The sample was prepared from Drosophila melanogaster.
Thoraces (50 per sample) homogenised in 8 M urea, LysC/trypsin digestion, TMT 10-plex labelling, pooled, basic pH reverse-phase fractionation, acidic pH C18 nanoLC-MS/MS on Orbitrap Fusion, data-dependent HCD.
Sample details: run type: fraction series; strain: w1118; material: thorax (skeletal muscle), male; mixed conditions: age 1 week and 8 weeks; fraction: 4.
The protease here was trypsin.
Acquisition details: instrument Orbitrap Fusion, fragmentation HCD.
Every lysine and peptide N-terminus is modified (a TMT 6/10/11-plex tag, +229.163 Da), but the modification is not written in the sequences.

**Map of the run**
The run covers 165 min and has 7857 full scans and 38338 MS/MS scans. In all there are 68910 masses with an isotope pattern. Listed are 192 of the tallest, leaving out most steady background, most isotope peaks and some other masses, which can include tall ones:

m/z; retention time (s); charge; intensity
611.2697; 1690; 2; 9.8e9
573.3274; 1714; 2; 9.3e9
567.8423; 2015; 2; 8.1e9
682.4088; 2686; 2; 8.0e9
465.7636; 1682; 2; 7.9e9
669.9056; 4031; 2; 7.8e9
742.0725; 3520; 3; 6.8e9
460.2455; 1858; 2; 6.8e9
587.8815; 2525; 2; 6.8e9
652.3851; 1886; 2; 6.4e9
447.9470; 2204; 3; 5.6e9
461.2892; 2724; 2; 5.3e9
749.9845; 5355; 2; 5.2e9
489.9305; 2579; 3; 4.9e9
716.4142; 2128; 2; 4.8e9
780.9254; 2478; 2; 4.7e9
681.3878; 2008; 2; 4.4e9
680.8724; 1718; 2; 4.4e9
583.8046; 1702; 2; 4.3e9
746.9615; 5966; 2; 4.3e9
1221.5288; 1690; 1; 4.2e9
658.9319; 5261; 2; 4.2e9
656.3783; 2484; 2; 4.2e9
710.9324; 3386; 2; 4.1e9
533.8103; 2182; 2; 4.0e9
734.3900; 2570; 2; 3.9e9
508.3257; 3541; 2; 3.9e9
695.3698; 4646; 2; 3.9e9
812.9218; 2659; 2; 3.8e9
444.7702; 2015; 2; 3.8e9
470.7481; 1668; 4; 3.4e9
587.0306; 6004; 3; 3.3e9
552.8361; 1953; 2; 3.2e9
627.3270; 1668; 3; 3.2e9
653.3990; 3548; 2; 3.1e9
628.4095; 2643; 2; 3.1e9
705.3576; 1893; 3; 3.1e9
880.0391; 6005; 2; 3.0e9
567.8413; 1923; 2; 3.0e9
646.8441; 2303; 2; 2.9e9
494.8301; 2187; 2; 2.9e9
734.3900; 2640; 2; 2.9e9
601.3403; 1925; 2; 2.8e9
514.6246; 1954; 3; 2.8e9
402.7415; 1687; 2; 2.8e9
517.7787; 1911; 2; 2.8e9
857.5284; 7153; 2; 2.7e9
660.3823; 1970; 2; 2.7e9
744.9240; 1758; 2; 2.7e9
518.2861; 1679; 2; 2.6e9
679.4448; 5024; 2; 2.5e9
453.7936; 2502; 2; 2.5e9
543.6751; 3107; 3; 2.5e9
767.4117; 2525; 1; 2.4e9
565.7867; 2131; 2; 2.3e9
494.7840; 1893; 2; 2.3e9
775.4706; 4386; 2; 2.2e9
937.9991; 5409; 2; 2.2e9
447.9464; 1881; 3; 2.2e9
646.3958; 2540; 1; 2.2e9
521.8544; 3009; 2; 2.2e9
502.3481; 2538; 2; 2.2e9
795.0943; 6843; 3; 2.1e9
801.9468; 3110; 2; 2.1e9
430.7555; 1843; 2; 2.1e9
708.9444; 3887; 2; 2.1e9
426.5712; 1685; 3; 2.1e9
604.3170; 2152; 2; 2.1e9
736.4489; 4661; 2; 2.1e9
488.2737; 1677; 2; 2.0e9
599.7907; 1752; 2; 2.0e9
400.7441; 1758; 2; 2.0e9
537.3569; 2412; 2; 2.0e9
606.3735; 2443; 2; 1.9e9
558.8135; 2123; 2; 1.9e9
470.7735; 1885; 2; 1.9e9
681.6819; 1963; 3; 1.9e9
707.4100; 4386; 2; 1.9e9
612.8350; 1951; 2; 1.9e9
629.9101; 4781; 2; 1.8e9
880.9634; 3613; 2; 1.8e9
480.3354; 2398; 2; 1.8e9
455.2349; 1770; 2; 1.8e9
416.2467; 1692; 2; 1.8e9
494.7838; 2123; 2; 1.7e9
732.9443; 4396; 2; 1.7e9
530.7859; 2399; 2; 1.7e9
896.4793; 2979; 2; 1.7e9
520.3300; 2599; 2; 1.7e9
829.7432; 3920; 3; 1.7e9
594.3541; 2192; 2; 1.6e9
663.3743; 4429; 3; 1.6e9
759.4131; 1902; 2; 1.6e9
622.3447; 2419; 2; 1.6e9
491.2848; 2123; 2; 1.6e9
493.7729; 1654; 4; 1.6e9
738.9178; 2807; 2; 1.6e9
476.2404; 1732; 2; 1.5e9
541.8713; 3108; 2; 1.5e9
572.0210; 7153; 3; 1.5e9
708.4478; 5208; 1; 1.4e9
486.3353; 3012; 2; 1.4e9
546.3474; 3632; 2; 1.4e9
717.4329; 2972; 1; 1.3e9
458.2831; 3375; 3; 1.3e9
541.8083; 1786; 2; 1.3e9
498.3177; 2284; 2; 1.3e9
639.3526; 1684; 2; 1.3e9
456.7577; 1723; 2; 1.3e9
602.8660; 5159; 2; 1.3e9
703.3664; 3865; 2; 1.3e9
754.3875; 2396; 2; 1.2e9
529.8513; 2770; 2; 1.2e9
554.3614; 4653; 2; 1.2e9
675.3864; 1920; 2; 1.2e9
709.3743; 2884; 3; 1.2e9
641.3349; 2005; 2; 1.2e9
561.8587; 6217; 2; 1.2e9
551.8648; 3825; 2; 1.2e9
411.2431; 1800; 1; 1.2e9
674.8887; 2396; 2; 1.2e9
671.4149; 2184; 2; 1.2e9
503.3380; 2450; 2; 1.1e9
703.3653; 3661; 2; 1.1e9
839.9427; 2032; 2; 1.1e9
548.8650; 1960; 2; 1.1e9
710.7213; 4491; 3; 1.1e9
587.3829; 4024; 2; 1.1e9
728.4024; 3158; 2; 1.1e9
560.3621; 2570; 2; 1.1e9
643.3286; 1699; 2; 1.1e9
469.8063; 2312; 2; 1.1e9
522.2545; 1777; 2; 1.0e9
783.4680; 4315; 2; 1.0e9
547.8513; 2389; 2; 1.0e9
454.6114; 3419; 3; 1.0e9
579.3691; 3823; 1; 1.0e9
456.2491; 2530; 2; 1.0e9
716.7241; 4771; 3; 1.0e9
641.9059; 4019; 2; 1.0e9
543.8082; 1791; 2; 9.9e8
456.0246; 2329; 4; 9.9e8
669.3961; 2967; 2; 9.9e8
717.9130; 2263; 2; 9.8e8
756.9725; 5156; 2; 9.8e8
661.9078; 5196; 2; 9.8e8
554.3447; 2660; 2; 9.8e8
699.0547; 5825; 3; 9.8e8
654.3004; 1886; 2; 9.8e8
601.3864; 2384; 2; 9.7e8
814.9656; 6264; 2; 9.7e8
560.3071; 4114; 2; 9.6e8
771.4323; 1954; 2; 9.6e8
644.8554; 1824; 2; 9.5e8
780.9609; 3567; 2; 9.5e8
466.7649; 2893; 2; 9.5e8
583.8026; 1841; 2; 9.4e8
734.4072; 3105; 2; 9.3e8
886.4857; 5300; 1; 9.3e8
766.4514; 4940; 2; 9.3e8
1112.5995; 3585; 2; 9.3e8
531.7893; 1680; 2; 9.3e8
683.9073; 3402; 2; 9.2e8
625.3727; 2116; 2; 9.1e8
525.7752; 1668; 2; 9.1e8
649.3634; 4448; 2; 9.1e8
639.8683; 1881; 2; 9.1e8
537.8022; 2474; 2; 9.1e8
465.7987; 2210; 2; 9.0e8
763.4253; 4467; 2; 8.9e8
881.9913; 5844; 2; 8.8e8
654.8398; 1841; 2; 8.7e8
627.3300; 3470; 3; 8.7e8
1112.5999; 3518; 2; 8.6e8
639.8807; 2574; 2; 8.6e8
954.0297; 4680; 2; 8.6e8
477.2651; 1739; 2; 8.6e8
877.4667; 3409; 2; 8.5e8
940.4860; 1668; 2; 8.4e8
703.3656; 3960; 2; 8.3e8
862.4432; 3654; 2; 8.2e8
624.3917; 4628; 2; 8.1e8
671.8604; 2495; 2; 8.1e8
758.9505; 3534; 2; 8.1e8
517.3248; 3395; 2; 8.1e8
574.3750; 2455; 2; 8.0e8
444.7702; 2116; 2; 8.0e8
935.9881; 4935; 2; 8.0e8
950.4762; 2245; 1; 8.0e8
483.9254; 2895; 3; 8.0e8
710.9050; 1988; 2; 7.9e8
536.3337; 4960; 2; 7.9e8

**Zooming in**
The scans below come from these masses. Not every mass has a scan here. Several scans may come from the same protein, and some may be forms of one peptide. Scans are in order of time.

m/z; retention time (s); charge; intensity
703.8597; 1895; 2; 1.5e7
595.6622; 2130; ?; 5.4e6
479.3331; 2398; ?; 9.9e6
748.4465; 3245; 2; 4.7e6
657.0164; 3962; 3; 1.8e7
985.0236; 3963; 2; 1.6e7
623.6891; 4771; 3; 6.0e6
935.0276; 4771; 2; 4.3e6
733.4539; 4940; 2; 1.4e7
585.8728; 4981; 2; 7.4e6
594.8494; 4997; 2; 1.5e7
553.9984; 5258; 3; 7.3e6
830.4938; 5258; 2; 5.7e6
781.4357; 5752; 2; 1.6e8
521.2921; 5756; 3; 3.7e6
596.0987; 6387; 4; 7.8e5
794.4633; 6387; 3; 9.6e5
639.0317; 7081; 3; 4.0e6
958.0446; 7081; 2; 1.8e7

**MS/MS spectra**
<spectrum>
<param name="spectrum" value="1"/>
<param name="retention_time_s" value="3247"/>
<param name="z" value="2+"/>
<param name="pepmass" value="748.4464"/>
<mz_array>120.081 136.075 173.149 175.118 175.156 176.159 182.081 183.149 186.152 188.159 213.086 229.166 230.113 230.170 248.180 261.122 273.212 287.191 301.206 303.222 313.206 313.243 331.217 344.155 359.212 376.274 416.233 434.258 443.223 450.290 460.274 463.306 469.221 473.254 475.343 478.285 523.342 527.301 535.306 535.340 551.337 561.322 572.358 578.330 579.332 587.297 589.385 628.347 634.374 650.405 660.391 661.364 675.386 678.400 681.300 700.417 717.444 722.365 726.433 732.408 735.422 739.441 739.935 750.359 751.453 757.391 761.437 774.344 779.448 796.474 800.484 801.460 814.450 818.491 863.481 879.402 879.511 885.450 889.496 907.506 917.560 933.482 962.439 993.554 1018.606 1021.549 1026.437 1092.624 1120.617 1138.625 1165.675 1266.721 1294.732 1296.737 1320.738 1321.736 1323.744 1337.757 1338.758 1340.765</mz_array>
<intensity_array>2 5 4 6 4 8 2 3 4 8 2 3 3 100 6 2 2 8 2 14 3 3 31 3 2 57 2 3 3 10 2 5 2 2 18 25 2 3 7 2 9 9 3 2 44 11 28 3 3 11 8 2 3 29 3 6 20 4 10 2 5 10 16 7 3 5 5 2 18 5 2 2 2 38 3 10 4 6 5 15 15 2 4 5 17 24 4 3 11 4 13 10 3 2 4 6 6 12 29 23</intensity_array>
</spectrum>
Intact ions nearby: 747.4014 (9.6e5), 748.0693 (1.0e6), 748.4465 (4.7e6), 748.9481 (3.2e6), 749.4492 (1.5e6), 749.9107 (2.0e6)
Top candidate: TFTVTQNVK
How sure: 0.99
Protein: Nuclear protein MDM1 (Dmel\CG17816, A8JQV3)
Marked peaks: 120.081 is Imm-F, 230.113 is internal TQ, 230.170 is intact tag, 303.222 is a1, 331.217 is b1, 344.155 is internal TQN, 376.274 is y1, 443.223 is internal VTQN, 450.290 is a2, 460.274 is b2-H2O, 475.343 is y2, 478.285 is b2, 551.337 is a3, 561.322 is b3-H2O, 572.358 is y3-NH3, 579.332 is b3, 589.385 is y3, 650.405 is a4, 660.391 is b4-H2O, 678.400 is b4, 700.417 is y4-NH3, 717.444 is y4, 739.441 is p-H2O++, 739.935 is p-NH3++, 751.453 is a5, 761.437 is b5-H2O, 779.448 is b5, 800.484 is y5-H2O, 801.460 is y5-NH3, 818.491 is y5, 879.511 is a6, 889.496 is b6-H2O, 907.506 is b6, 917.560 is y6, 993.554 is a7, 1018.606 is y7, 1021.549 is b7, 1092.624 is a8, 1120.617 is b8, 1165.675 is y8

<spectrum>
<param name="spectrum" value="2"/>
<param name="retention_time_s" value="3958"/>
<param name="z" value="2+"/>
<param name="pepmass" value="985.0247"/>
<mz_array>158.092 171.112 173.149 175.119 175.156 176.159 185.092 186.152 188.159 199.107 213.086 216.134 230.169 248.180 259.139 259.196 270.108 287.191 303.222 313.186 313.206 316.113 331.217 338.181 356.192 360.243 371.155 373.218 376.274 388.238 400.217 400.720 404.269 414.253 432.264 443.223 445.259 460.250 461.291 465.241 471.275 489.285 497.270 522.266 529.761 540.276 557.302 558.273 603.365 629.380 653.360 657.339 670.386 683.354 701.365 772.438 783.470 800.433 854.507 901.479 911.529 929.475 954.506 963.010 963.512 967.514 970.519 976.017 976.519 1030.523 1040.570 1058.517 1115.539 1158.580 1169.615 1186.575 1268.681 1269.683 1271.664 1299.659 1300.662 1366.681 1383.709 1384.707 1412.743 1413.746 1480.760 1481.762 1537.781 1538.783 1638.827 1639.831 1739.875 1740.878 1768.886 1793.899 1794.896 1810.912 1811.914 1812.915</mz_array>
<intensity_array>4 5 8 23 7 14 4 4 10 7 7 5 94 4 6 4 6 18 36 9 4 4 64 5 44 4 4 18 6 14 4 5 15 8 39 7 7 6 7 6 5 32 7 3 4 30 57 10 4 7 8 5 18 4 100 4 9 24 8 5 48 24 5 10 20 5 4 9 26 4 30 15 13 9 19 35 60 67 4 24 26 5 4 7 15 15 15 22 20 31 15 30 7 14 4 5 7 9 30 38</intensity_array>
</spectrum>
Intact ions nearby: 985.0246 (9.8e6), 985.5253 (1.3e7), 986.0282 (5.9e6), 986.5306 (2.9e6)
Top candidate: TTGPDVEEGALLPSPTR
How sure: 0.99
Protein: Nuclear protein MDM1 (Dmel\CG17816, A8JQV3)
Marked peaks: 158.092 is y1-NH3, 171.112 is internal PT-CO, 175.119 is y1, 185.092 is internal PS, 199.107 is internal PT, 213.086 is internal PD, 230.169 is intact tag, 259.139 is y2-NH3, 270.108 is internal GPD, 303.222 is a1, 316.113 is internal EEG, 331.217 is b1, 356.192 is y3-NH3, 371.155 is internal TGPD, 373.218 is y3, 404.269 is a2, 414.253 is b2-H2O, 432.264 is b2, 443.223 is y4-NH3, 460.250 is y4, 461.291 is a3, 471.275 is b3-H2O, 489.285 is b3, 540.276 is y5-NH3, 557.302 is y5, 653.360 is y6-NH3, 670.386 is y6, 683.354 is b5-H2O, 701.365 is b5, 772.438 is a6, 783.470 is y7, 800.433 is b6, 854.507 is y8, 901.479 is a7, 911.529 is y9, 929.475 is b7, 976.017 is p-H2O++, 1030.523 is a8, 1040.570 is y10, 1058.517 is b8, 1115.539 is b9, 1158.580 is a10, 1169.615 is y11, 1186.575 is b10, 1268.681 is y12, 1269.683 is y12 13C, 1271.664 is a11, 1299.659 is b11, 1300.662 is b11 13C, 1366.681 is y13-NH3, 1383.709 is y13, 1412.743 is b12, 1413.746 is b12 13C, 1480.760 is y14, 1481.762 is y14 13C, 1537.781 is y15, 1538.783 is y15 13C, 1638.827 is y16

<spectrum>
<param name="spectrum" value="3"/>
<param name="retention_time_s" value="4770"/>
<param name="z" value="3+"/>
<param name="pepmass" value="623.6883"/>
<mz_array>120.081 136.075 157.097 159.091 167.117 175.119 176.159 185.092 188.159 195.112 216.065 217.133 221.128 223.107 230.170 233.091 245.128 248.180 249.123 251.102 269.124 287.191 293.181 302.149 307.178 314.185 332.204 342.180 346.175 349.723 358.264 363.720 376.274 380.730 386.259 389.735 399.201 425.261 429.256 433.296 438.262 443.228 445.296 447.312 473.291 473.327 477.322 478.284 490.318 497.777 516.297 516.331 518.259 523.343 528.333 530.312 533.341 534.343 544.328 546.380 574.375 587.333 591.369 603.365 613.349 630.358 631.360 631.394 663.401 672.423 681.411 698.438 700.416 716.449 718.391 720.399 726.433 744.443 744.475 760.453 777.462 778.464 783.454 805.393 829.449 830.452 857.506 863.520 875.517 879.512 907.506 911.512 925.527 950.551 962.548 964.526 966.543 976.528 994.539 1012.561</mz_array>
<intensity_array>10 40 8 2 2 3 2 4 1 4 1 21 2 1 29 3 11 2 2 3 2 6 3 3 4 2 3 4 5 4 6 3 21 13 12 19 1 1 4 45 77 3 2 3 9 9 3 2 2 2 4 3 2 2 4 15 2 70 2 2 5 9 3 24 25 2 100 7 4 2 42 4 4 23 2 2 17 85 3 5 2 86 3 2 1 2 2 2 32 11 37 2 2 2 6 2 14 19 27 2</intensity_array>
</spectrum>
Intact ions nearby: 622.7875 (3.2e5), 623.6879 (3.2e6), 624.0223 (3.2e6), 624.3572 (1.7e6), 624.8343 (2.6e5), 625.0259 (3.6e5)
Top candidate: GVSGTIYSPPFTGK
How sure: 0.99
Protein: Tetratricopeptide repeat domain 7, isoform A (Ttc7, Q7KN74)
Marked peaks: 120.081 is Imm-F, 136.075 is Imm-Y, 157.097 is internal SP-CO, 167.117 is internal PP-CO, 185.092 is internal SP, 195.112 is internal PP, 217.133 is internal PF-CO, 221.128 is internal FT-CO, 223.107 is internal YS-CO, 230.170 is intact tag, 233.091 is internal YS-H2O, 245.128 is internal PF, 249.123 is internal FT, 251.102 is internal YS, 287.191 is b1, 332.204 is y4-H2O++, 342.180 is internal PPF, 346.175 is internal PFT, 358.264 is a2, 376.274 is y1, 380.730 is y5-H2O++, 386.259 is b2, 389.735 is y5++, 429.256 is y6-H2O++, 433.296 is y2, 438.262 is y6++, 443.228 is internal PPFT, 445.296 is a3, 473.291 is b3, 516.331 is y3-H2O, 530.312 is b4, 534.343 is y3, 603.365 is a5, 613.349 is b5-H2O, 631.360 is b5, 663.401 is y4-H2O, 681.411 is y4, 716.449 is a6, 726.433 is b6-H2O, 744.443 is b6, 760.453 is y5-H2O, 778.464 is y5, 857.506 is y6-H2O, 875.517 is y6, 879.512 is a7, 907.506 is b7, 962.548 is y7, 966.543 is a8, 976.528 is b8-H2O, 994.539 is b8

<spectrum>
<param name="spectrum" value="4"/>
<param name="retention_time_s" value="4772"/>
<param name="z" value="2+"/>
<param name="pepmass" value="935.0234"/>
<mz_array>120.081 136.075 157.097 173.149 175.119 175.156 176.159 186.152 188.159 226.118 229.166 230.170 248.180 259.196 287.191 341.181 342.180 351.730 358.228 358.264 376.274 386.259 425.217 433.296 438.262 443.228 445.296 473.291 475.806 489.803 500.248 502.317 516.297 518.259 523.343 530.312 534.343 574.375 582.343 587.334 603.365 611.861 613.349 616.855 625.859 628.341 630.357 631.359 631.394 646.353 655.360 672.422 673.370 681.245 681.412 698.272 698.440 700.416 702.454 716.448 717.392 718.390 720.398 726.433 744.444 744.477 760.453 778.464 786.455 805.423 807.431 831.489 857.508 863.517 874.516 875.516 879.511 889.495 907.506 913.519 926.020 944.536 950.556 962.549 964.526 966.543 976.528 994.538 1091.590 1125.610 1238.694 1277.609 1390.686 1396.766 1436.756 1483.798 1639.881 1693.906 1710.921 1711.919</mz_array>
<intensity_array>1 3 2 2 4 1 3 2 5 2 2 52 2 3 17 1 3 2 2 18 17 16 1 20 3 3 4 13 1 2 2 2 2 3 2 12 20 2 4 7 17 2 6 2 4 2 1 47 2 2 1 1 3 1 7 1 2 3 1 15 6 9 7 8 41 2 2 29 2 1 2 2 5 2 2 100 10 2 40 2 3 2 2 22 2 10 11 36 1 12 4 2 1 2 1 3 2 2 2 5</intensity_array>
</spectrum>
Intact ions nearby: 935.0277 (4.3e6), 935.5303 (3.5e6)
Same neutral mass as scan 3, in a different charge state and at about the same time. The peaks in common include scan 3's b8, y1, y2, y3, y4, y5, y6 and y7.
Top candidate: GVSGTIYSPPFTGK
How sure: 0.99
Protein: Tetratricopeptide repeat domain 7, isoform A (Ttc7, Q7KN74)
Marked peaks: 120.081 is Imm-F, 136.075 is Imm-Y, 230.170 is intact tag, 259.196 is a1, 287.191 is b1, 342.180 is internal PPF, 358.264 is a2, 376.274 is y1, 386.259 is b2, 433.296 is y2, 443.228 is internal PPFT, 445.296 is a3, 473.291 is b3, 500.248 is internal PPFTG, 502.317 is a4, 530.312 is b4, 534.343 is y3, 603.365 is a5, 613.349 is b5-H2O, 631.359 is b5, 681.412 is y4, 716.448 is a6, 726.433 is b6-H2O, 744.444 is b6, 760.453 is y5-H2O, 778.464 is y5, 857.508 is y6-H2O, 875.516 is y6, 879.511 is a7, 889.495 is b7-H2O, 907.506 is b7, 926.020 is p-H2O++, 944.536 is y7-H2O, 962.549 is y7, 966.543 is a8, 976.528 is b8-H2O, 994.538 is b8, 1091.590 is b9, 1125.610 is y8, 1238.694 is y9, 1396.766 is y11, 1436.756 is b12, 1483.798 is y12

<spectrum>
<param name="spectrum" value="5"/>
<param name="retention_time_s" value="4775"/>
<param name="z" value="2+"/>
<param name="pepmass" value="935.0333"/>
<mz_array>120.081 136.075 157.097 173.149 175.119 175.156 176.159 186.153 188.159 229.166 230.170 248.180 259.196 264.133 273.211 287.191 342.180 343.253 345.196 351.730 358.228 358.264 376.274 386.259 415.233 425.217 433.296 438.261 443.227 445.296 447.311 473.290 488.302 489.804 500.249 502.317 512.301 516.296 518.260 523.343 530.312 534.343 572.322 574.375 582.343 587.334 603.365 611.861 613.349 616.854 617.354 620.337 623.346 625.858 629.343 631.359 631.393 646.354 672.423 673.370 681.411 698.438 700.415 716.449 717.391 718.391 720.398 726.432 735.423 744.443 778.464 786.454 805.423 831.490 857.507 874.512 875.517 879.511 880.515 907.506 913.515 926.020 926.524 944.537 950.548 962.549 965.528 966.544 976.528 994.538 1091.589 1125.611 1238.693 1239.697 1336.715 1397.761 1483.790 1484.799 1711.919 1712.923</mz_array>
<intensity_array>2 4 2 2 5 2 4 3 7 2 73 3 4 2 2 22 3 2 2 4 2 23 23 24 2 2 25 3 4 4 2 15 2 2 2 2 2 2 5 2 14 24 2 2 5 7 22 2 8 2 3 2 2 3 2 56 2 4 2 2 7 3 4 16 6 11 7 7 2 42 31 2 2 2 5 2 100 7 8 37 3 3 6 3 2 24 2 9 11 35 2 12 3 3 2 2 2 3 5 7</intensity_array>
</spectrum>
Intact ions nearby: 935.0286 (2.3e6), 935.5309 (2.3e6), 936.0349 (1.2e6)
The same neutral mass as scan 3, at another charge and at about the same time. Recurring here: scan 3's b8, y1, y2, y3, y4, y5, y6 and y7.
Top candidate: GVSGTIYSPPFTGK
How sure: 0.90
Protein: Tetratricopeptide repeat domain 7, isoform A (Ttc7, Q7KN74)
Marked peaks: 120.081 is Imm-F, 136.075 is Imm-Y, 230.170 is intact tag, 259.196 is a1, 287.191 is b1, 342.180 is internal PPF, 358.264 is a2, 376.274 is y1, 386.259 is b2, 433.296 is y2, 443.227 is internal PPFT, 445.296 is a3, 473.290 is b3, 500.249 is internal PPFTG, 502.317 is a4, 512.301 is b4-H2O, 530.312 is b4, 534.343 is y3, 603.365 is a5, 613.349 is b5-H2O, 631.359 is b5, 681.411 is y4, 716.449 is a6, 726.432 is b6-H2O, 744.443 is b6, 778.464 is y5, 857.507 is y6-H2O, 875.517 is y6, 879.511 is a7, 907.506 is b7, 926.020 is p-H2O++, 926.524 is p-H2O++ 13C, 944.537 is y7-H2O, 962.549 is y7, 966.544 is a8, 976.528 is b8-H2O, 994.538 is b8, 1091.589 is b9, 1125.611 is y8, 1238.693 is y9, 1239.697 is y9 13C, 1483.790 is y12, 1484.799 is y12 13C

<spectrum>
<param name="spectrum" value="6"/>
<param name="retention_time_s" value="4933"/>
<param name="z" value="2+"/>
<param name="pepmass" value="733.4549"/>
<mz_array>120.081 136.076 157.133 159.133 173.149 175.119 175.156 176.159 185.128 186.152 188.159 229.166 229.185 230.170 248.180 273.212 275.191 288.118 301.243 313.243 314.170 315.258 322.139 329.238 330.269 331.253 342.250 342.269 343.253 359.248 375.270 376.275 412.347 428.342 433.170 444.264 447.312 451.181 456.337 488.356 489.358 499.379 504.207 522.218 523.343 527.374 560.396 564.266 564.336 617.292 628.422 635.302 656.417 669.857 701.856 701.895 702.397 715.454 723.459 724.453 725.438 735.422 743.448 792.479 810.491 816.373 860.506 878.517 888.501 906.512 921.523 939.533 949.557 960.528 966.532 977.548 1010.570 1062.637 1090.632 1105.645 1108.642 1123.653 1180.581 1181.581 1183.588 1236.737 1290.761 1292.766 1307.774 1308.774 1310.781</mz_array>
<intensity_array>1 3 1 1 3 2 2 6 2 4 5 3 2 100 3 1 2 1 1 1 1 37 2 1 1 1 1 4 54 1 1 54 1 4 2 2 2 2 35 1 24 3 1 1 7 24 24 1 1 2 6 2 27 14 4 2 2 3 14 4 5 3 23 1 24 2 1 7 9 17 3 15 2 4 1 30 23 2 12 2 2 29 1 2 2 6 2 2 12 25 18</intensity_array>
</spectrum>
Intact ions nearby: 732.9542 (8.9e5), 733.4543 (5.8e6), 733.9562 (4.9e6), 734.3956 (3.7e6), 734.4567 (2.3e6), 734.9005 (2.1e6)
Top candidate: ILAESYAIK
How sure: 0.99
Protein: Tetratricopeptide repeat domain 7, isoform A (Ttc7, Q7KN74)
Marked peaks: 136.076 is Imm-Y, 157.133 is internal LA-CO, 185.128 is internal LA, 230.170 is intact tag, 288.118 is internal AES, 314.170 is internal LAE, 315.258 is a1, 322.139 is internal SYA, 343.253 is b1, 359.248 is y1-NH3, 376.275 is y1, 428.342 is a2, 451.181 is internal AESY, 456.337 is b2, 489.358 is y2, 499.379 is a3, 527.374 is b3, 560.396 is y3, 628.422 is a4, 656.417 is b4, 715.454 is a5, 723.459 is y4, 724.453 is p-H2O++, 725.438 is b5-H2O, 743.448 is b5, 792.479 is y5-H2O, 810.491 is y5, 878.517 is a6, 888.501 is b6-H2O, 906.512 is b6, 921.523 is y6-H2O, 939.533 is y6, 949.557 is a7, 977.548 is b7, 1010.570 is y7, 1062.637 is a8, 1090.632 is b8, 1105.645 is y8-H2O, 1123.653 is y8

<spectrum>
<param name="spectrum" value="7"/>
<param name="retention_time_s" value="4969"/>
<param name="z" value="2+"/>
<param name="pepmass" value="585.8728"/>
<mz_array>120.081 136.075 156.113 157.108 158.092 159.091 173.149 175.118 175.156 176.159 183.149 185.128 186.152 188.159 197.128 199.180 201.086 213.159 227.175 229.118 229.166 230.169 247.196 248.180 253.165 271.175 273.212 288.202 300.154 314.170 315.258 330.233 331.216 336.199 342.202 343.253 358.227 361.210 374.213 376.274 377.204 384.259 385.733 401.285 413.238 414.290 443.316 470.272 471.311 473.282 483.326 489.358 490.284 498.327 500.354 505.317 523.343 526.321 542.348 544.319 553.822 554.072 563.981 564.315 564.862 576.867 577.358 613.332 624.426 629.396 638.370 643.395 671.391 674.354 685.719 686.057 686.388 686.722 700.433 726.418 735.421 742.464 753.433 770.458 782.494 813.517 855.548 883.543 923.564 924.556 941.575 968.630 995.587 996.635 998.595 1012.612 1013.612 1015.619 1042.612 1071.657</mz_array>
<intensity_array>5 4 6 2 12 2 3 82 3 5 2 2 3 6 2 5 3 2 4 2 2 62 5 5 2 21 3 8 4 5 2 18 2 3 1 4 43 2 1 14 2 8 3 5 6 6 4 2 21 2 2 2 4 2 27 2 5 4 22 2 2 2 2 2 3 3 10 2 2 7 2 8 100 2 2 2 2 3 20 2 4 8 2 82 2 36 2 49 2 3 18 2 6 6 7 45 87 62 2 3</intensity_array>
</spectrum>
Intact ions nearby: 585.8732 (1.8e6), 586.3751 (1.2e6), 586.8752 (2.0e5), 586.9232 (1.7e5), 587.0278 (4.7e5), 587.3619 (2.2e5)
Top candidate: QLAEVLLR
How sure: 0.99
Protein: Tetratricopeptide repeat domain 7, isoform A (Ttc7, Q7KN74)
Marked peaks: 157.108 is y1-H2O, 158.092 is y1-NH3, 175.118 is y1, 185.128 is internal LA, 199.180 is internal LL-CO, 201.086 is internal AE, 213.159 is internal VL, 227.175 is internal LL, 229.118 is internal EV, 230.169 is intact tag, 271.175 is y2-NH3, 288.202 is y2, 300.154 is internal AEV, 314.170 is internal LAE, 330.233 is a1, 342.202 is internal EVL, 358.227 is b1, 384.259 is y3-NH3, 401.285 is y3, 413.238 is internal LAEV, 443.316 is a2, 471.311 is b2, 483.326 is y4-NH3, 500.354 is y4, 542.348 is b3, 576.867 is p-H2O++, 577.358 is p-NH3++, 629.396 is y5, 643.395 is a4, 671.391 is b4, 700.433 is y6, 742.464 is a5, 753.433 is b5-NH3, 770.458 is b5, 813.517 is y7, 855.548 is a6, 883.543 is b6, 968.630 is a7, 996.635 is b7

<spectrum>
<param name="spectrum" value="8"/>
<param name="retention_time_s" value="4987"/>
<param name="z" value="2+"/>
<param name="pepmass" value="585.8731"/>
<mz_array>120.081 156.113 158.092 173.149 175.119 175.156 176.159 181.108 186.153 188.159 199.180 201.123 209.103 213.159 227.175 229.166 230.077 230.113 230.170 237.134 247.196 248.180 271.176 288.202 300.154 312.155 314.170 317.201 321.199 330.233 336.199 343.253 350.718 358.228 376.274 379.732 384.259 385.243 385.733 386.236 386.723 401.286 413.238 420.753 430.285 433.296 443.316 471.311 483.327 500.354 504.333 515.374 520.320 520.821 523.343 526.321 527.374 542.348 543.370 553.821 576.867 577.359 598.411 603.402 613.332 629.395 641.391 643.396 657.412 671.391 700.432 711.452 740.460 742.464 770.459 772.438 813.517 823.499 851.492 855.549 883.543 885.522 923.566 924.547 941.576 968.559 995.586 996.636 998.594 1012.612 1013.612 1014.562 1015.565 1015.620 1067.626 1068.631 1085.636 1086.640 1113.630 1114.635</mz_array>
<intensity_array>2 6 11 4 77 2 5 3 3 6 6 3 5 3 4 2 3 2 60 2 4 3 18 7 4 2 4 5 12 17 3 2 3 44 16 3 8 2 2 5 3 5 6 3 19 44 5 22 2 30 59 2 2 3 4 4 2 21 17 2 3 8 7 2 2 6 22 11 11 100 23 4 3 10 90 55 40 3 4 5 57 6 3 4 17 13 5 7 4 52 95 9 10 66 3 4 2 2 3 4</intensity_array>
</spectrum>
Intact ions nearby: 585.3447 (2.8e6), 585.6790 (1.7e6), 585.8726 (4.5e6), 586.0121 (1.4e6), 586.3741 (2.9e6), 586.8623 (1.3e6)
Same precursor as scan 7 and at about the same time. The peaks in common include scan 7's b6, y1, y2, y3, y4, y5, y6 and y7.
Top candidate: QLAEVLLR
How sure: 0.99
Protein: Tetratricopeptide repeat domain 7, isoform A (Ttc7, Q7KN74)
Marked peaks: 158.092 is y1-NH3, 175.119 is y1, 199.180 is internal LL-CO, 213.159 is internal VL, 227.175 is internal LL, 230.170 is intact tag, 271.176 is y2-NH3, 288.202 is y2, 300.154 is internal AEV, 314.170 is internal LAE, 330.233 is a1, 350.718 is y6++, 358.228 is b1, 384.259 is y3-NH3, 401.286 is y3, 413.238 is internal LAEV, 443.316 is a2, 471.311 is b2, 483.327 is y4-NH3, 500.354 is y4, 542.348 is b3, 576.867 is p-H2O++, 577.359 is p-NH3++, 629.395 is y5, 643.396 is a4, 671.391 is b4, 700.432 is y6, 742.464 is a5, 770.459 is b5, 813.517 is y7, 855.549 is a6, 883.543 is b6

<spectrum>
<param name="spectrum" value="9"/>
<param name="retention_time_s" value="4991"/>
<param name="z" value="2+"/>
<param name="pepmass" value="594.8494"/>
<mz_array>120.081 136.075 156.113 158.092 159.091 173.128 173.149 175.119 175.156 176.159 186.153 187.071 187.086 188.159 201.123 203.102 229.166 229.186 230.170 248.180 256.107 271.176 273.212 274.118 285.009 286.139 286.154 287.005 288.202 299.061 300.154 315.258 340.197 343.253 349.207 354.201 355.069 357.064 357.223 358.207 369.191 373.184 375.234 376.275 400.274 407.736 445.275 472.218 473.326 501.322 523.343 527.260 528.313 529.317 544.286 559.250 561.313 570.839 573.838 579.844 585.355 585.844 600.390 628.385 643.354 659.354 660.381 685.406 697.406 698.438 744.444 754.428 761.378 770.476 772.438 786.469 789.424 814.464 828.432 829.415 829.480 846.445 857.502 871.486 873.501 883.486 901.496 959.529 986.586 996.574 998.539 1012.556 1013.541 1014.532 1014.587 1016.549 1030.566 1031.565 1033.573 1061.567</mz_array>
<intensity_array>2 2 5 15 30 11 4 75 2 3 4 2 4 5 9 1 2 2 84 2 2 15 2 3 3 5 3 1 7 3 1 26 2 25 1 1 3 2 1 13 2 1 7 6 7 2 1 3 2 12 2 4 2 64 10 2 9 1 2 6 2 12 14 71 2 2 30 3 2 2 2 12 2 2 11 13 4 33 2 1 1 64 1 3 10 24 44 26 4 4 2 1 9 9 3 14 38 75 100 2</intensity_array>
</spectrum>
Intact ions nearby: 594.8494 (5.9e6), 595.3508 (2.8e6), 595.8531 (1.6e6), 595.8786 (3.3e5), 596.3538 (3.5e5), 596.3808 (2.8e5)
Top candidate: IGEVWSLR
How sure: 0.99
Protein: Transmembrane protein 126 (Tmem126, Q9VLM7)
Marked peaks: 158.092 is y1-NH3, 159.091 is Imm-W, 173.128 is internal SL-CO, 175.119 is y1, 187.071 is internal GE, 201.123 is internal SL, 230.170 is intact tag, 256.107 is internal WS-H2O, 271.176 is y2-NH3, 274.118 is internal WS, 286.139 is internal GEV, 286.154 is internal VW, 288.202 is y2, 315.258 is a1, 343.253 is b1, 357.223 is y3-H2O, 358.207 is y3-NH3, 373.184 is internal VWS, 375.234 is y3, 400.274 is b2, 472.218 is internal GEVW, 501.322 is a3, 529.317 is b3, 544.286 is y4-NH3, 561.313 is y4, 585.844 is p-H2O++, 600.390 is a4, 628.385 is b4, 643.354 is y5-NH3, 660.381 is y5, 786.469 is a5, 789.424 is y6, 814.464 is b5, 828.432 is y7-H2O, 829.415 is y7-NH3, 846.445 is y7, 873.501 is a6, 883.486 is b6-H2O, 901.496 is b6, 986.586 is a7, 996.574 is b7-H2O, 1014.587 is b7

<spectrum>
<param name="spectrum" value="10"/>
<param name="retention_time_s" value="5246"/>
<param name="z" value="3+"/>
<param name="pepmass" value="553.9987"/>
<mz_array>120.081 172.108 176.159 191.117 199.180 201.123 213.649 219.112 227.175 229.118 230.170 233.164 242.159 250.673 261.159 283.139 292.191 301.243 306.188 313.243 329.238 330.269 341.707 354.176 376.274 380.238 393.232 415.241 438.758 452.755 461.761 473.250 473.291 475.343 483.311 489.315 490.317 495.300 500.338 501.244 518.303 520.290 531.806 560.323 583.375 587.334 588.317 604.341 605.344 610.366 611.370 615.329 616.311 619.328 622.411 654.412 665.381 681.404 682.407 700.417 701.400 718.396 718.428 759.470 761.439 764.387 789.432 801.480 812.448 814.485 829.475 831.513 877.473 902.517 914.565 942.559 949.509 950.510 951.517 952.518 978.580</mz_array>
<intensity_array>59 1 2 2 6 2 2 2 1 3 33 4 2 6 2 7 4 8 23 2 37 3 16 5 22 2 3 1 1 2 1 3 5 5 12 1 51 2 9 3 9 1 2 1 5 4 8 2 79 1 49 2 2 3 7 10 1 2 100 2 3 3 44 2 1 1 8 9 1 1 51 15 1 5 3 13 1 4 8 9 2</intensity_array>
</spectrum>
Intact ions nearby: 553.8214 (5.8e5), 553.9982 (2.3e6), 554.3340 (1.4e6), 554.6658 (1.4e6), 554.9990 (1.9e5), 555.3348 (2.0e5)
Top candidate: VPGQAFLIDNK
How sure: 0.99
Protein: Nuclear protein MDM1 (Dmel\CG17816, A8JQV3)
Marked peaks: 120.081 is Imm-F, 191.117 is internal AF-CO, 199.180 is internal LI-CO, 201.123 is internal ID-CO, 219.112 is internal AF, 227.175 is internal LI, 229.118 is internal ID, 230.170 is intact tag, 233.164 is internal FL-CO, 261.159 is internal FL, 283.139 is internal PGQ, 301.243 is a1, 329.238 is b1, 354.176 is internal PGQA, 376.274 is y1, 393.232 is y8+++, 473.291 is y2-NH3, 483.311 is b3, 490.317 is y2, 501.244 is internal PGQAF, 583.375 is a4, 587.334 is y3-H2O, 588.317 is y3-NH3, 605.344 is y3, 611.370 is b4, 654.412 is a5, 665.381 is b5-NH3, 682.407 is b5, 700.417 is y4-H2O, 701.400 is y4-NH3, 718.428 is y4, 801.480 is a6, 812.448 is b6-NH3, 814.485 is y5-NH3, 829.475 is b6, 831.513 is y5, 914.565 is a7, 942.559 is b7, 978.580 is y6

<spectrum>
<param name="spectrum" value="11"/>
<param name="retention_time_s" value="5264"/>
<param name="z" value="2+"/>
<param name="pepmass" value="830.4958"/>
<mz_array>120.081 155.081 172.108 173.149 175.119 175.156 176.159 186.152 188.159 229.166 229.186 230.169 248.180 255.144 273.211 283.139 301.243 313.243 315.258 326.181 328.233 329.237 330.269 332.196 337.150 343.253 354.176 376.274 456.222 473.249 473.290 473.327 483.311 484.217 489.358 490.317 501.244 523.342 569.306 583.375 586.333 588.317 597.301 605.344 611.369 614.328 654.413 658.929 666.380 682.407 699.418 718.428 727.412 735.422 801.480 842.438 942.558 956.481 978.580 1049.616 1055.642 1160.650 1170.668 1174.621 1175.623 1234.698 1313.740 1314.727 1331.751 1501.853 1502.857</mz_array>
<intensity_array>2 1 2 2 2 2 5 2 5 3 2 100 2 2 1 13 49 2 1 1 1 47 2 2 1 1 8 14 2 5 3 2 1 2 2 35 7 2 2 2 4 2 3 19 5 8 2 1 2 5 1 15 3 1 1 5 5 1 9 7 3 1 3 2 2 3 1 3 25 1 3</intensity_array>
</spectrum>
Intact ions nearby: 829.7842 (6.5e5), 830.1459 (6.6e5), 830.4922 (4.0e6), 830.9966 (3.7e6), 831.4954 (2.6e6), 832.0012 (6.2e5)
The same neutral mass as scan 10, in a different charge state and at about the same time. The peaks in common include that scan's b4, b5, b7, y1, y2, y3, y4 and y6.
Top candidate: VPGQAFLIDNK
How sure: 0.99
Protein: Nuclear protein MDM1 (Dmel\CG17816, A8JQV3)
Marked peaks: 120.081 is Imm-F, 155.081 is internal PG, 230.169 is intact tag, 283.139 is internal PGQ, 301.243 is a1, 329.237 is b1, 332.196 is internal AFL, 354.176 is internal PGQA, 376.274 is y1, 473.290 is y2-NH3, 483.311 is b3, 490.317 is y2, 501.244 is internal PGQAF, 583.375 is a4, 588.317 is y3-NH3, 605.344 is y3, 611.369 is b4, 614.328 is internal PGQAFL, 654.413 is a5, 666.380 is y10++, 682.407 is b5, 718.428 is y4, 942.558 is b7, 978.580 is y6, 1049.616 is y7, 1055.642 is b8, 1160.650 is y8-NH3, 1170.668 is b9, 1234.698 is y9, 1313.740 is y10-H2O, 1314.727 is y10-NH3, 1331.751 is y10

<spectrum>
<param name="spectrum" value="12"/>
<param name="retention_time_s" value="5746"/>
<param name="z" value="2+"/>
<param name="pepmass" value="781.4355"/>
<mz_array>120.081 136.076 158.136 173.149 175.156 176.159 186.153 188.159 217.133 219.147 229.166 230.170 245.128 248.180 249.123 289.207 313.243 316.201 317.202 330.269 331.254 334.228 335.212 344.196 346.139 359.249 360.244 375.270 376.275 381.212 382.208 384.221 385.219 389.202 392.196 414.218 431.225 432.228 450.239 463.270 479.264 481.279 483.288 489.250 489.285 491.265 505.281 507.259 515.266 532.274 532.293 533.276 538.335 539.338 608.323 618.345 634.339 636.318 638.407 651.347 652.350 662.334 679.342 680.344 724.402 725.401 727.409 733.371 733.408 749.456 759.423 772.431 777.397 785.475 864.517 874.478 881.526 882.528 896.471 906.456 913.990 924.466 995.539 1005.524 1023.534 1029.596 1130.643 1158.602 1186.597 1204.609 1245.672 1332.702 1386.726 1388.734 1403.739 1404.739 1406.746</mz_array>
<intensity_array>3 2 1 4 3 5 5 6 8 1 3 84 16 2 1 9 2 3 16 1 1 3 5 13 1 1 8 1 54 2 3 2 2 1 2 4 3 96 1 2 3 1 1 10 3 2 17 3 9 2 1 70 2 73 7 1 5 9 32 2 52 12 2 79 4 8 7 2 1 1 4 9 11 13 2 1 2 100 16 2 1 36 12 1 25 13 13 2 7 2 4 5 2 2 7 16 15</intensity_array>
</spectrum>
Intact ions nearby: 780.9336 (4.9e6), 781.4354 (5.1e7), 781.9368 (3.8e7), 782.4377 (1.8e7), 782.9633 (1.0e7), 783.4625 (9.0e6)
Top candidate: SDTFPFVYK
How sure: 0.99
Protein: NADH dehydrogenase [ubiquinone] 1 beta subcomplex subunit 7 (ND-B18, Q9VXZ0)
Marked peaks: 120.081 is Imm-F, 136.076 is Imm-Y, 217.133 is internal FP-CO, 230.170 is intact tag, 245.128 is internal FP, 249.123 is internal TF, 289.207 is a1, 317.202 is b1, 344.196 is internal PFV, 359.249 is y1-NH3, 376.275 is y1, 392.196 is internal FPF, 414.218 is b2-H2O, 432.228 is b2, 491.265 is internal FPFV, 505.281 is a3, 507.259 is internal PFVY, 515.266 is b3-H2O, 533.276 is b3, 539.338 is y2, 638.407 is y3, 652.350 is a4, 662.334 is b4-H2O, 680.344 is b4, 772.431 is p-H2O++, 777.397 is b5, 785.475 is y4, 882.528 is y5, 896.471 is a6, 906.456 is b6-H2O, 924.466 is b6, 995.539 is a7, 1005.524 is b7-H2O, 1023.534 is b7, 1029.596 is y6, 1130.643 is y7, 1158.602 is a8, 1186.597 is b8, 1245.672 is y8

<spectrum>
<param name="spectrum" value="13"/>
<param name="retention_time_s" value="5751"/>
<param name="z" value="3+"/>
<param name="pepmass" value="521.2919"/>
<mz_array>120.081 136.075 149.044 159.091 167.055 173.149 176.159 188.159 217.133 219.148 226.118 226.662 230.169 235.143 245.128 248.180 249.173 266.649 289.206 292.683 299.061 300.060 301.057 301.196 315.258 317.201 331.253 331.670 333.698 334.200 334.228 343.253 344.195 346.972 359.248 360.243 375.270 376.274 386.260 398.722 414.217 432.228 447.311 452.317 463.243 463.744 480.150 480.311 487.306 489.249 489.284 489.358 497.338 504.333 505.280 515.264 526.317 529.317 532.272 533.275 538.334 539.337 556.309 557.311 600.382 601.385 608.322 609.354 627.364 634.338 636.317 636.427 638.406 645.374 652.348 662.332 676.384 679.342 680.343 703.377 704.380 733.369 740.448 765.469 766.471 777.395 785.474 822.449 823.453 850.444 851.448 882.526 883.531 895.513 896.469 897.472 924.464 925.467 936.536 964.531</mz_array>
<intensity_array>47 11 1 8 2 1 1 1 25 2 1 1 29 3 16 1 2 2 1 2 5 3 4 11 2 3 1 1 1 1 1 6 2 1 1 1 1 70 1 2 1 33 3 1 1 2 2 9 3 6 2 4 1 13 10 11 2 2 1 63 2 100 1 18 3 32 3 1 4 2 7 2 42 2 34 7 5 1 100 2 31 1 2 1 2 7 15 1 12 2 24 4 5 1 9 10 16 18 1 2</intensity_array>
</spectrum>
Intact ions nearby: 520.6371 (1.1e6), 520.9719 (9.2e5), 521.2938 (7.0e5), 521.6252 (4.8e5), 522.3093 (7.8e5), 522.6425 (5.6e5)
Same neutral mass as scan 12, in a different charge state and at about the same time. Shared peaks include scan 12's b4, b5, b6, y1, y2, y3, y4 and y5.
Top candidate: SDTFPFVYK
How sure: 0.99
Protein: NADH dehydrogenase [ubiquinone] 1 beta subcomplex subunit 7 (ND-B18, Q9VXZ0)
Marked peaks: 120.081 is Imm-F, 136.075 is Imm-Y, 217.133 is internal FP-CO, 230.169 is intact tag, 245.128 is internal FP, 289.206 is a1, 317.201 is b1, 344.195 is internal PFV, 359.248 is y1-NH3, 376.274 is y1, 414.217 is b2-H2O, 432.228 is b2, 505.280 is a3, 515.264 is b3-H2O, 533.275 is b3, 539.337 is y2, 557.311 is y7-NH3++, 638.406 is y3, 652.348 is a4, 662.332 is b4-H2O, 680.343 is b4, 777.395 is b5, 785.474 is y4, 882.526 is y5, 896.469 is a6, 897.472 is a6 13C, 924.464 is b6, 925.467 is b6 13C

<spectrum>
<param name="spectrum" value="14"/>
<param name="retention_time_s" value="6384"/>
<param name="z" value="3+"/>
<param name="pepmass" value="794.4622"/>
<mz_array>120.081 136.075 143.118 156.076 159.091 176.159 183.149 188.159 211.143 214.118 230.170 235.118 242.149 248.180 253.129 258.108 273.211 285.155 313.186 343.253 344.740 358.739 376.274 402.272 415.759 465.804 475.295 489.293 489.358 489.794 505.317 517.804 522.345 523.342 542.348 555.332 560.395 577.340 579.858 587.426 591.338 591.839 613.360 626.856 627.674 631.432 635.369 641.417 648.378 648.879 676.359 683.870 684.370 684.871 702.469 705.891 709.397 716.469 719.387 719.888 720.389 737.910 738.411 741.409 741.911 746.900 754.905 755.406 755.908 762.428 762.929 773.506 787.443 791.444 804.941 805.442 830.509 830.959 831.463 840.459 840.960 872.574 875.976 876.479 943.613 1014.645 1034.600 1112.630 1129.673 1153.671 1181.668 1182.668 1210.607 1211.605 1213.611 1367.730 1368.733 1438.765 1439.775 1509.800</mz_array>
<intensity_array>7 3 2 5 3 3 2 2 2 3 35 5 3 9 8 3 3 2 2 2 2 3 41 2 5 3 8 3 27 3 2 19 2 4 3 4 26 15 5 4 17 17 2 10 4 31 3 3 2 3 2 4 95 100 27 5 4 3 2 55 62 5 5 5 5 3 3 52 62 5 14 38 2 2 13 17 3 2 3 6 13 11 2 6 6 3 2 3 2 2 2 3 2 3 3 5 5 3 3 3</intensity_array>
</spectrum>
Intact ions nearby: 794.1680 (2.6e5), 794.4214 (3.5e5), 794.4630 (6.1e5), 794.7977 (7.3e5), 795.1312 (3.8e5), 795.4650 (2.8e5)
Top candidate: KENFGFADAAVAAAALK
How sure: 0.99
Protein: Nuclear protein MDM1 (Dmel\CG17816, A8JQV3)
Marked peaks: 120.081 is Imm-F, 214.118 is internal AAA, 230.170 is intact tag, 242.149 is internal AAV, 258.108 is internal ADA, 285.155 is internal AAAA, 313.186 is internal AAVA, 358.739 is b2++, 376.274 is y1, 415.759 is b3++, 489.293 is b4++, 489.358 is y2, 489.794 is b4++ 13C, 517.804 is b5++, 560.395 is y3, 587.426 is b1, 591.338 is b6++, 591.839 is b6++ 13C, 626.856 is b7++, 631.432 is y4, 684.370 is b8++, 684.871 is b8++ 13C, 702.469 is y5, 716.469 is b2, 719.888 is b9++, 720.389 is b9++ 13C, 746.900 is b10-NH3++, 755.406 is b10++, 755.908 is b10++ 13C, 773.506 is y6, 804.941 is b11++, 805.442 is b11++ 13C, 830.509 is b3, 840.459 is b12++, 872.574 is y7, 875.976 is b13++, 943.613 is y8, 1014.645 is y9, 1034.600 is b5, 1129.673 is y10, 1153.671 is a6, 1181.668 is b6, 1182.668 is b6 13C, 1367.730 is b8, 1368.733 is b8 13C, 1438.765 is b9, 1439.775 is b9 13C, 1509.800 is b10

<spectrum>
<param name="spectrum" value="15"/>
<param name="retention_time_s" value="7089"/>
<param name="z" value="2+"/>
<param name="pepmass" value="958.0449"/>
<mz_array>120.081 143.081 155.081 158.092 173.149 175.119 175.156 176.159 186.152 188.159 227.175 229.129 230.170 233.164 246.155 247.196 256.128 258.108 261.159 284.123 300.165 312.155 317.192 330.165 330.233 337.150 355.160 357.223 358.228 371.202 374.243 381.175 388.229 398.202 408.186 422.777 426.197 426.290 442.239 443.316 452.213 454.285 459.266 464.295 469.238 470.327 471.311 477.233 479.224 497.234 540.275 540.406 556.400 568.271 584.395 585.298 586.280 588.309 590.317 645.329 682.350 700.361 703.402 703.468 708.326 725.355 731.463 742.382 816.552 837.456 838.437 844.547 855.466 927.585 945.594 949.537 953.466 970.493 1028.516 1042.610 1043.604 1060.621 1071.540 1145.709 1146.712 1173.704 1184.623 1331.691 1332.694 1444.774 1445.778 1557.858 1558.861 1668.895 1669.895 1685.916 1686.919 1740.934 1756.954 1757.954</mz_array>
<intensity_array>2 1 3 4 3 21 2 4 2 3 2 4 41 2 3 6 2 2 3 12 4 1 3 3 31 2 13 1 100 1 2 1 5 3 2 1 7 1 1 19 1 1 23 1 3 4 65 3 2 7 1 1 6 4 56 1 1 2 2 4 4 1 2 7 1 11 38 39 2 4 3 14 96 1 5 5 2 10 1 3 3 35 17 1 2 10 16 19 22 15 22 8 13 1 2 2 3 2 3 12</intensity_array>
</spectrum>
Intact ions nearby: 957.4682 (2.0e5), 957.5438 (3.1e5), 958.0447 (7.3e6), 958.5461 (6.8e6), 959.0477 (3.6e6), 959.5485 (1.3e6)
Top candidate: QILFLTDIPGEAAAAR
How sure: 0.99
Protein: Enolase-phosphatase E1 (Enoph, Q9VN95)
Marked peaks: 120.081 is Imm-F, 143.081 is internal AA, 155.081 is internal PG, 158.092 is y1-NH3, 175.119 is y1, 227.175 is internal IL, 229.129 is y2-NH3, 230.170 is intact tag, 233.164 is internal LF-CO, 246.155 is y2, 258.108 is internal GEA, 261.159 is internal LF, 284.123 is internal PGE, 300.165 is y3-NH3, 312.155 is internal LTD-H2O, 317.192 is y3, 330.165 is internal LTD, 330.233 is a1, 355.160 is internal PGEA, 358.228 is b1, 371.202 is y4-NH3, 374.243 is internal ILF, 388.229 is y4, 426.197 is internal PGEAA, 442.239 is y5-NH3, 443.316 is a2, 454.285 is b2-NH3, 459.266 is y5, 471.311 is b2, 477.233 is y10-NH3++, 497.234 is internal PGEAAA, 556.400 is a3, 584.395 is b3, 588.309 is y6, 645.329 is y7, 703.468 is a4, 725.355 is y8-NH3, 731.463 is b4, 742.382 is y8, 816.552 is a5, 837.456 is y9-H2O, 838.437 is y9-NH3, 844.547 is b5, 855.466 is y9, 927.585 is b6-H2O, 945.594 is b6, 949.537 is p-NH3++, 953.466 is y10-NH3, 970.493 is y10, 1042.610 is b7-H2O, 1043.604 is b7-NH3, 1060.621 is b7, 1071.540 is y11, 1145.709 is a8, 1173.704 is b8, 1184.623 is y12, 1331.691 is y13, 1332.694 is y13 13C, 1444.774 is y14, 1445.778 is y14 13C, 1557.858 is y15, 1558.861 is y15 13C

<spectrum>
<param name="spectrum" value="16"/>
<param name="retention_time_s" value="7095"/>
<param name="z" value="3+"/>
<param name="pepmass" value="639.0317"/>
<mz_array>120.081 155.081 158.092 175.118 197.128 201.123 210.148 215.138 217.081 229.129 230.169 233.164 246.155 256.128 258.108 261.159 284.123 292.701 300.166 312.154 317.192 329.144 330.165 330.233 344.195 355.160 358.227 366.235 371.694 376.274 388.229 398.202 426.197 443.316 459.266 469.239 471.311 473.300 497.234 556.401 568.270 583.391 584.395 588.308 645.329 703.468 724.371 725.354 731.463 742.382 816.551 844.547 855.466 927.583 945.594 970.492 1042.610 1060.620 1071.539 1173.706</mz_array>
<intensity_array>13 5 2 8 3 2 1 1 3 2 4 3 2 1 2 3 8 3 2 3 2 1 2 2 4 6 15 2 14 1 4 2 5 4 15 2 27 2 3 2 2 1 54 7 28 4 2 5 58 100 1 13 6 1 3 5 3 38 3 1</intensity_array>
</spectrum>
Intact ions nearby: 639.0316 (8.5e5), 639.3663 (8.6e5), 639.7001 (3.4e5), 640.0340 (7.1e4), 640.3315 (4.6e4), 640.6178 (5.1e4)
Same neutral mass as scan 15, at another charge and at about the same time. The peaks in common include scan 15's y4, y5, y6, y7, y8, y9, y10 and y11.
Top candidate: QILFLTDIPGEAAAAR
How sure: 0.99
Protein: Enolase-phosphatase E1 (Enoph, Q9VN95)
Marked peaks: 120.081 is Imm-F, 155.081 is internal PG, 158.092 is y1-NH3, 175.118 is y1, 197.128 is internal LT-H2O, 215.138 is internal LT, 217.081 is internal TD, 229.129 is y2-NH3, 230.169 is intact tag, 233.164 is internal LF-CO, 246.155 is y2, 258.108 is internal GEA, 261.159 is internal LF, 284.123 is internal PGE, 300.166 is y3-NH3, 312.154 is internal LTD-H2O, 317.192 is y3, 329.144 is internal GEAA, 330.165 is internal LTD, 330.233 is a1, 355.160 is internal PGEA, 358.227 is b1, 371.694 is y8++, 388.229 is y4, 426.197 is internal PGEAA, 443.316 is a2, 459.266 is y5, 471.311 is b2, 497.234 is internal PGEAAA, 556.401 is a3, 584.395 is b3, 588.308 is y6, 645.329 is y7, 703.468 is a4, 724.371 is y8-H2O, 725.354 is y8-NH3, 731.463 is b4, 742.382 is y8, 816.551 is a5, 844.547 is b5, 855.466 is y9, 927.583 is b6-H2O, 945.594 is b6, 970.492 is y10, 1042.610 is b7-H2O, 1060.620 is b7, 1071.539 is y11, 1173.706 is b8

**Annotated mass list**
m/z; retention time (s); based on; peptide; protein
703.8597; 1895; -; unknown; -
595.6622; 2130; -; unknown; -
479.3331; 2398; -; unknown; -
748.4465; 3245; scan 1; TFTVTQNVK; Nuclear protein MDM1 (A8JQV3)
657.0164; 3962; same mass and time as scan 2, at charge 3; TTGPDVEEGALLPSPTR; Nuclear protein MDM1 (A8JQV3)
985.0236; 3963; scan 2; TTGPDVEEGALLPSPTR; Nuclear protein MDM1 (A8JQV3)
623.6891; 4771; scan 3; GVSGTIYSPPFTGK; Ttc7
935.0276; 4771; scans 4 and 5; GVSGTIYSPPFTGK; Ttc7
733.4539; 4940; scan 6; ILAESYAIK; Ttc7
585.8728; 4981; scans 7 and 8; QLAEVLLR; Ttc7
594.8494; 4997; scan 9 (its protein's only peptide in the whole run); IGEVWSLR; Tmem126 (rests on one peptide)
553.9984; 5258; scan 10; VPGQAFLIDNK; Nuclear protein MDM1 (A8JQV3)
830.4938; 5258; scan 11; VPGQAFLIDNK; Nuclear protein MDM1 (A8JQV3)
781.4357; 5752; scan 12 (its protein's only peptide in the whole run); SDTFPFVYK; ND-B18 (rests on one peptide)
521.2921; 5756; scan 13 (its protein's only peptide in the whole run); SDTFPFVYK; ND-B18 (rests on one peptide)
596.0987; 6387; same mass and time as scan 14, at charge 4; KENFGFADAAVAAAALK; Nuclear protein MDM1 (A8JQV3)
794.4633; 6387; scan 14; KENFGFADAAVAAAALK; Nuclear protein MDM1 (A8JQV3)
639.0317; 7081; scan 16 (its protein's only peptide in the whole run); QILFLTDIPGEAAAAR; Enoph (rests on one peptide)
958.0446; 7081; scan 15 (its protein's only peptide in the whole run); QILFLTDIPGEAAAAR; Enoph (rests on one peptide)

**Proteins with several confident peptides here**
- Scans 1, 2, 10, 11 and 14: 4 peptides of Nuclear protein MDM1 (Dmel\CG17816, A8JQV3). These scans cover residues 299-315, 428-438, 458-474 and 827-835 of its 882 residues.
- Scans 3, 4, 5, 6, 7 and 8: 3 peptides of Tetratricopeptide repeat domain 7, isoform A (Ttc7, Q7KN74). These scans cover residues 143-151 and 296-317 of its 861 residues.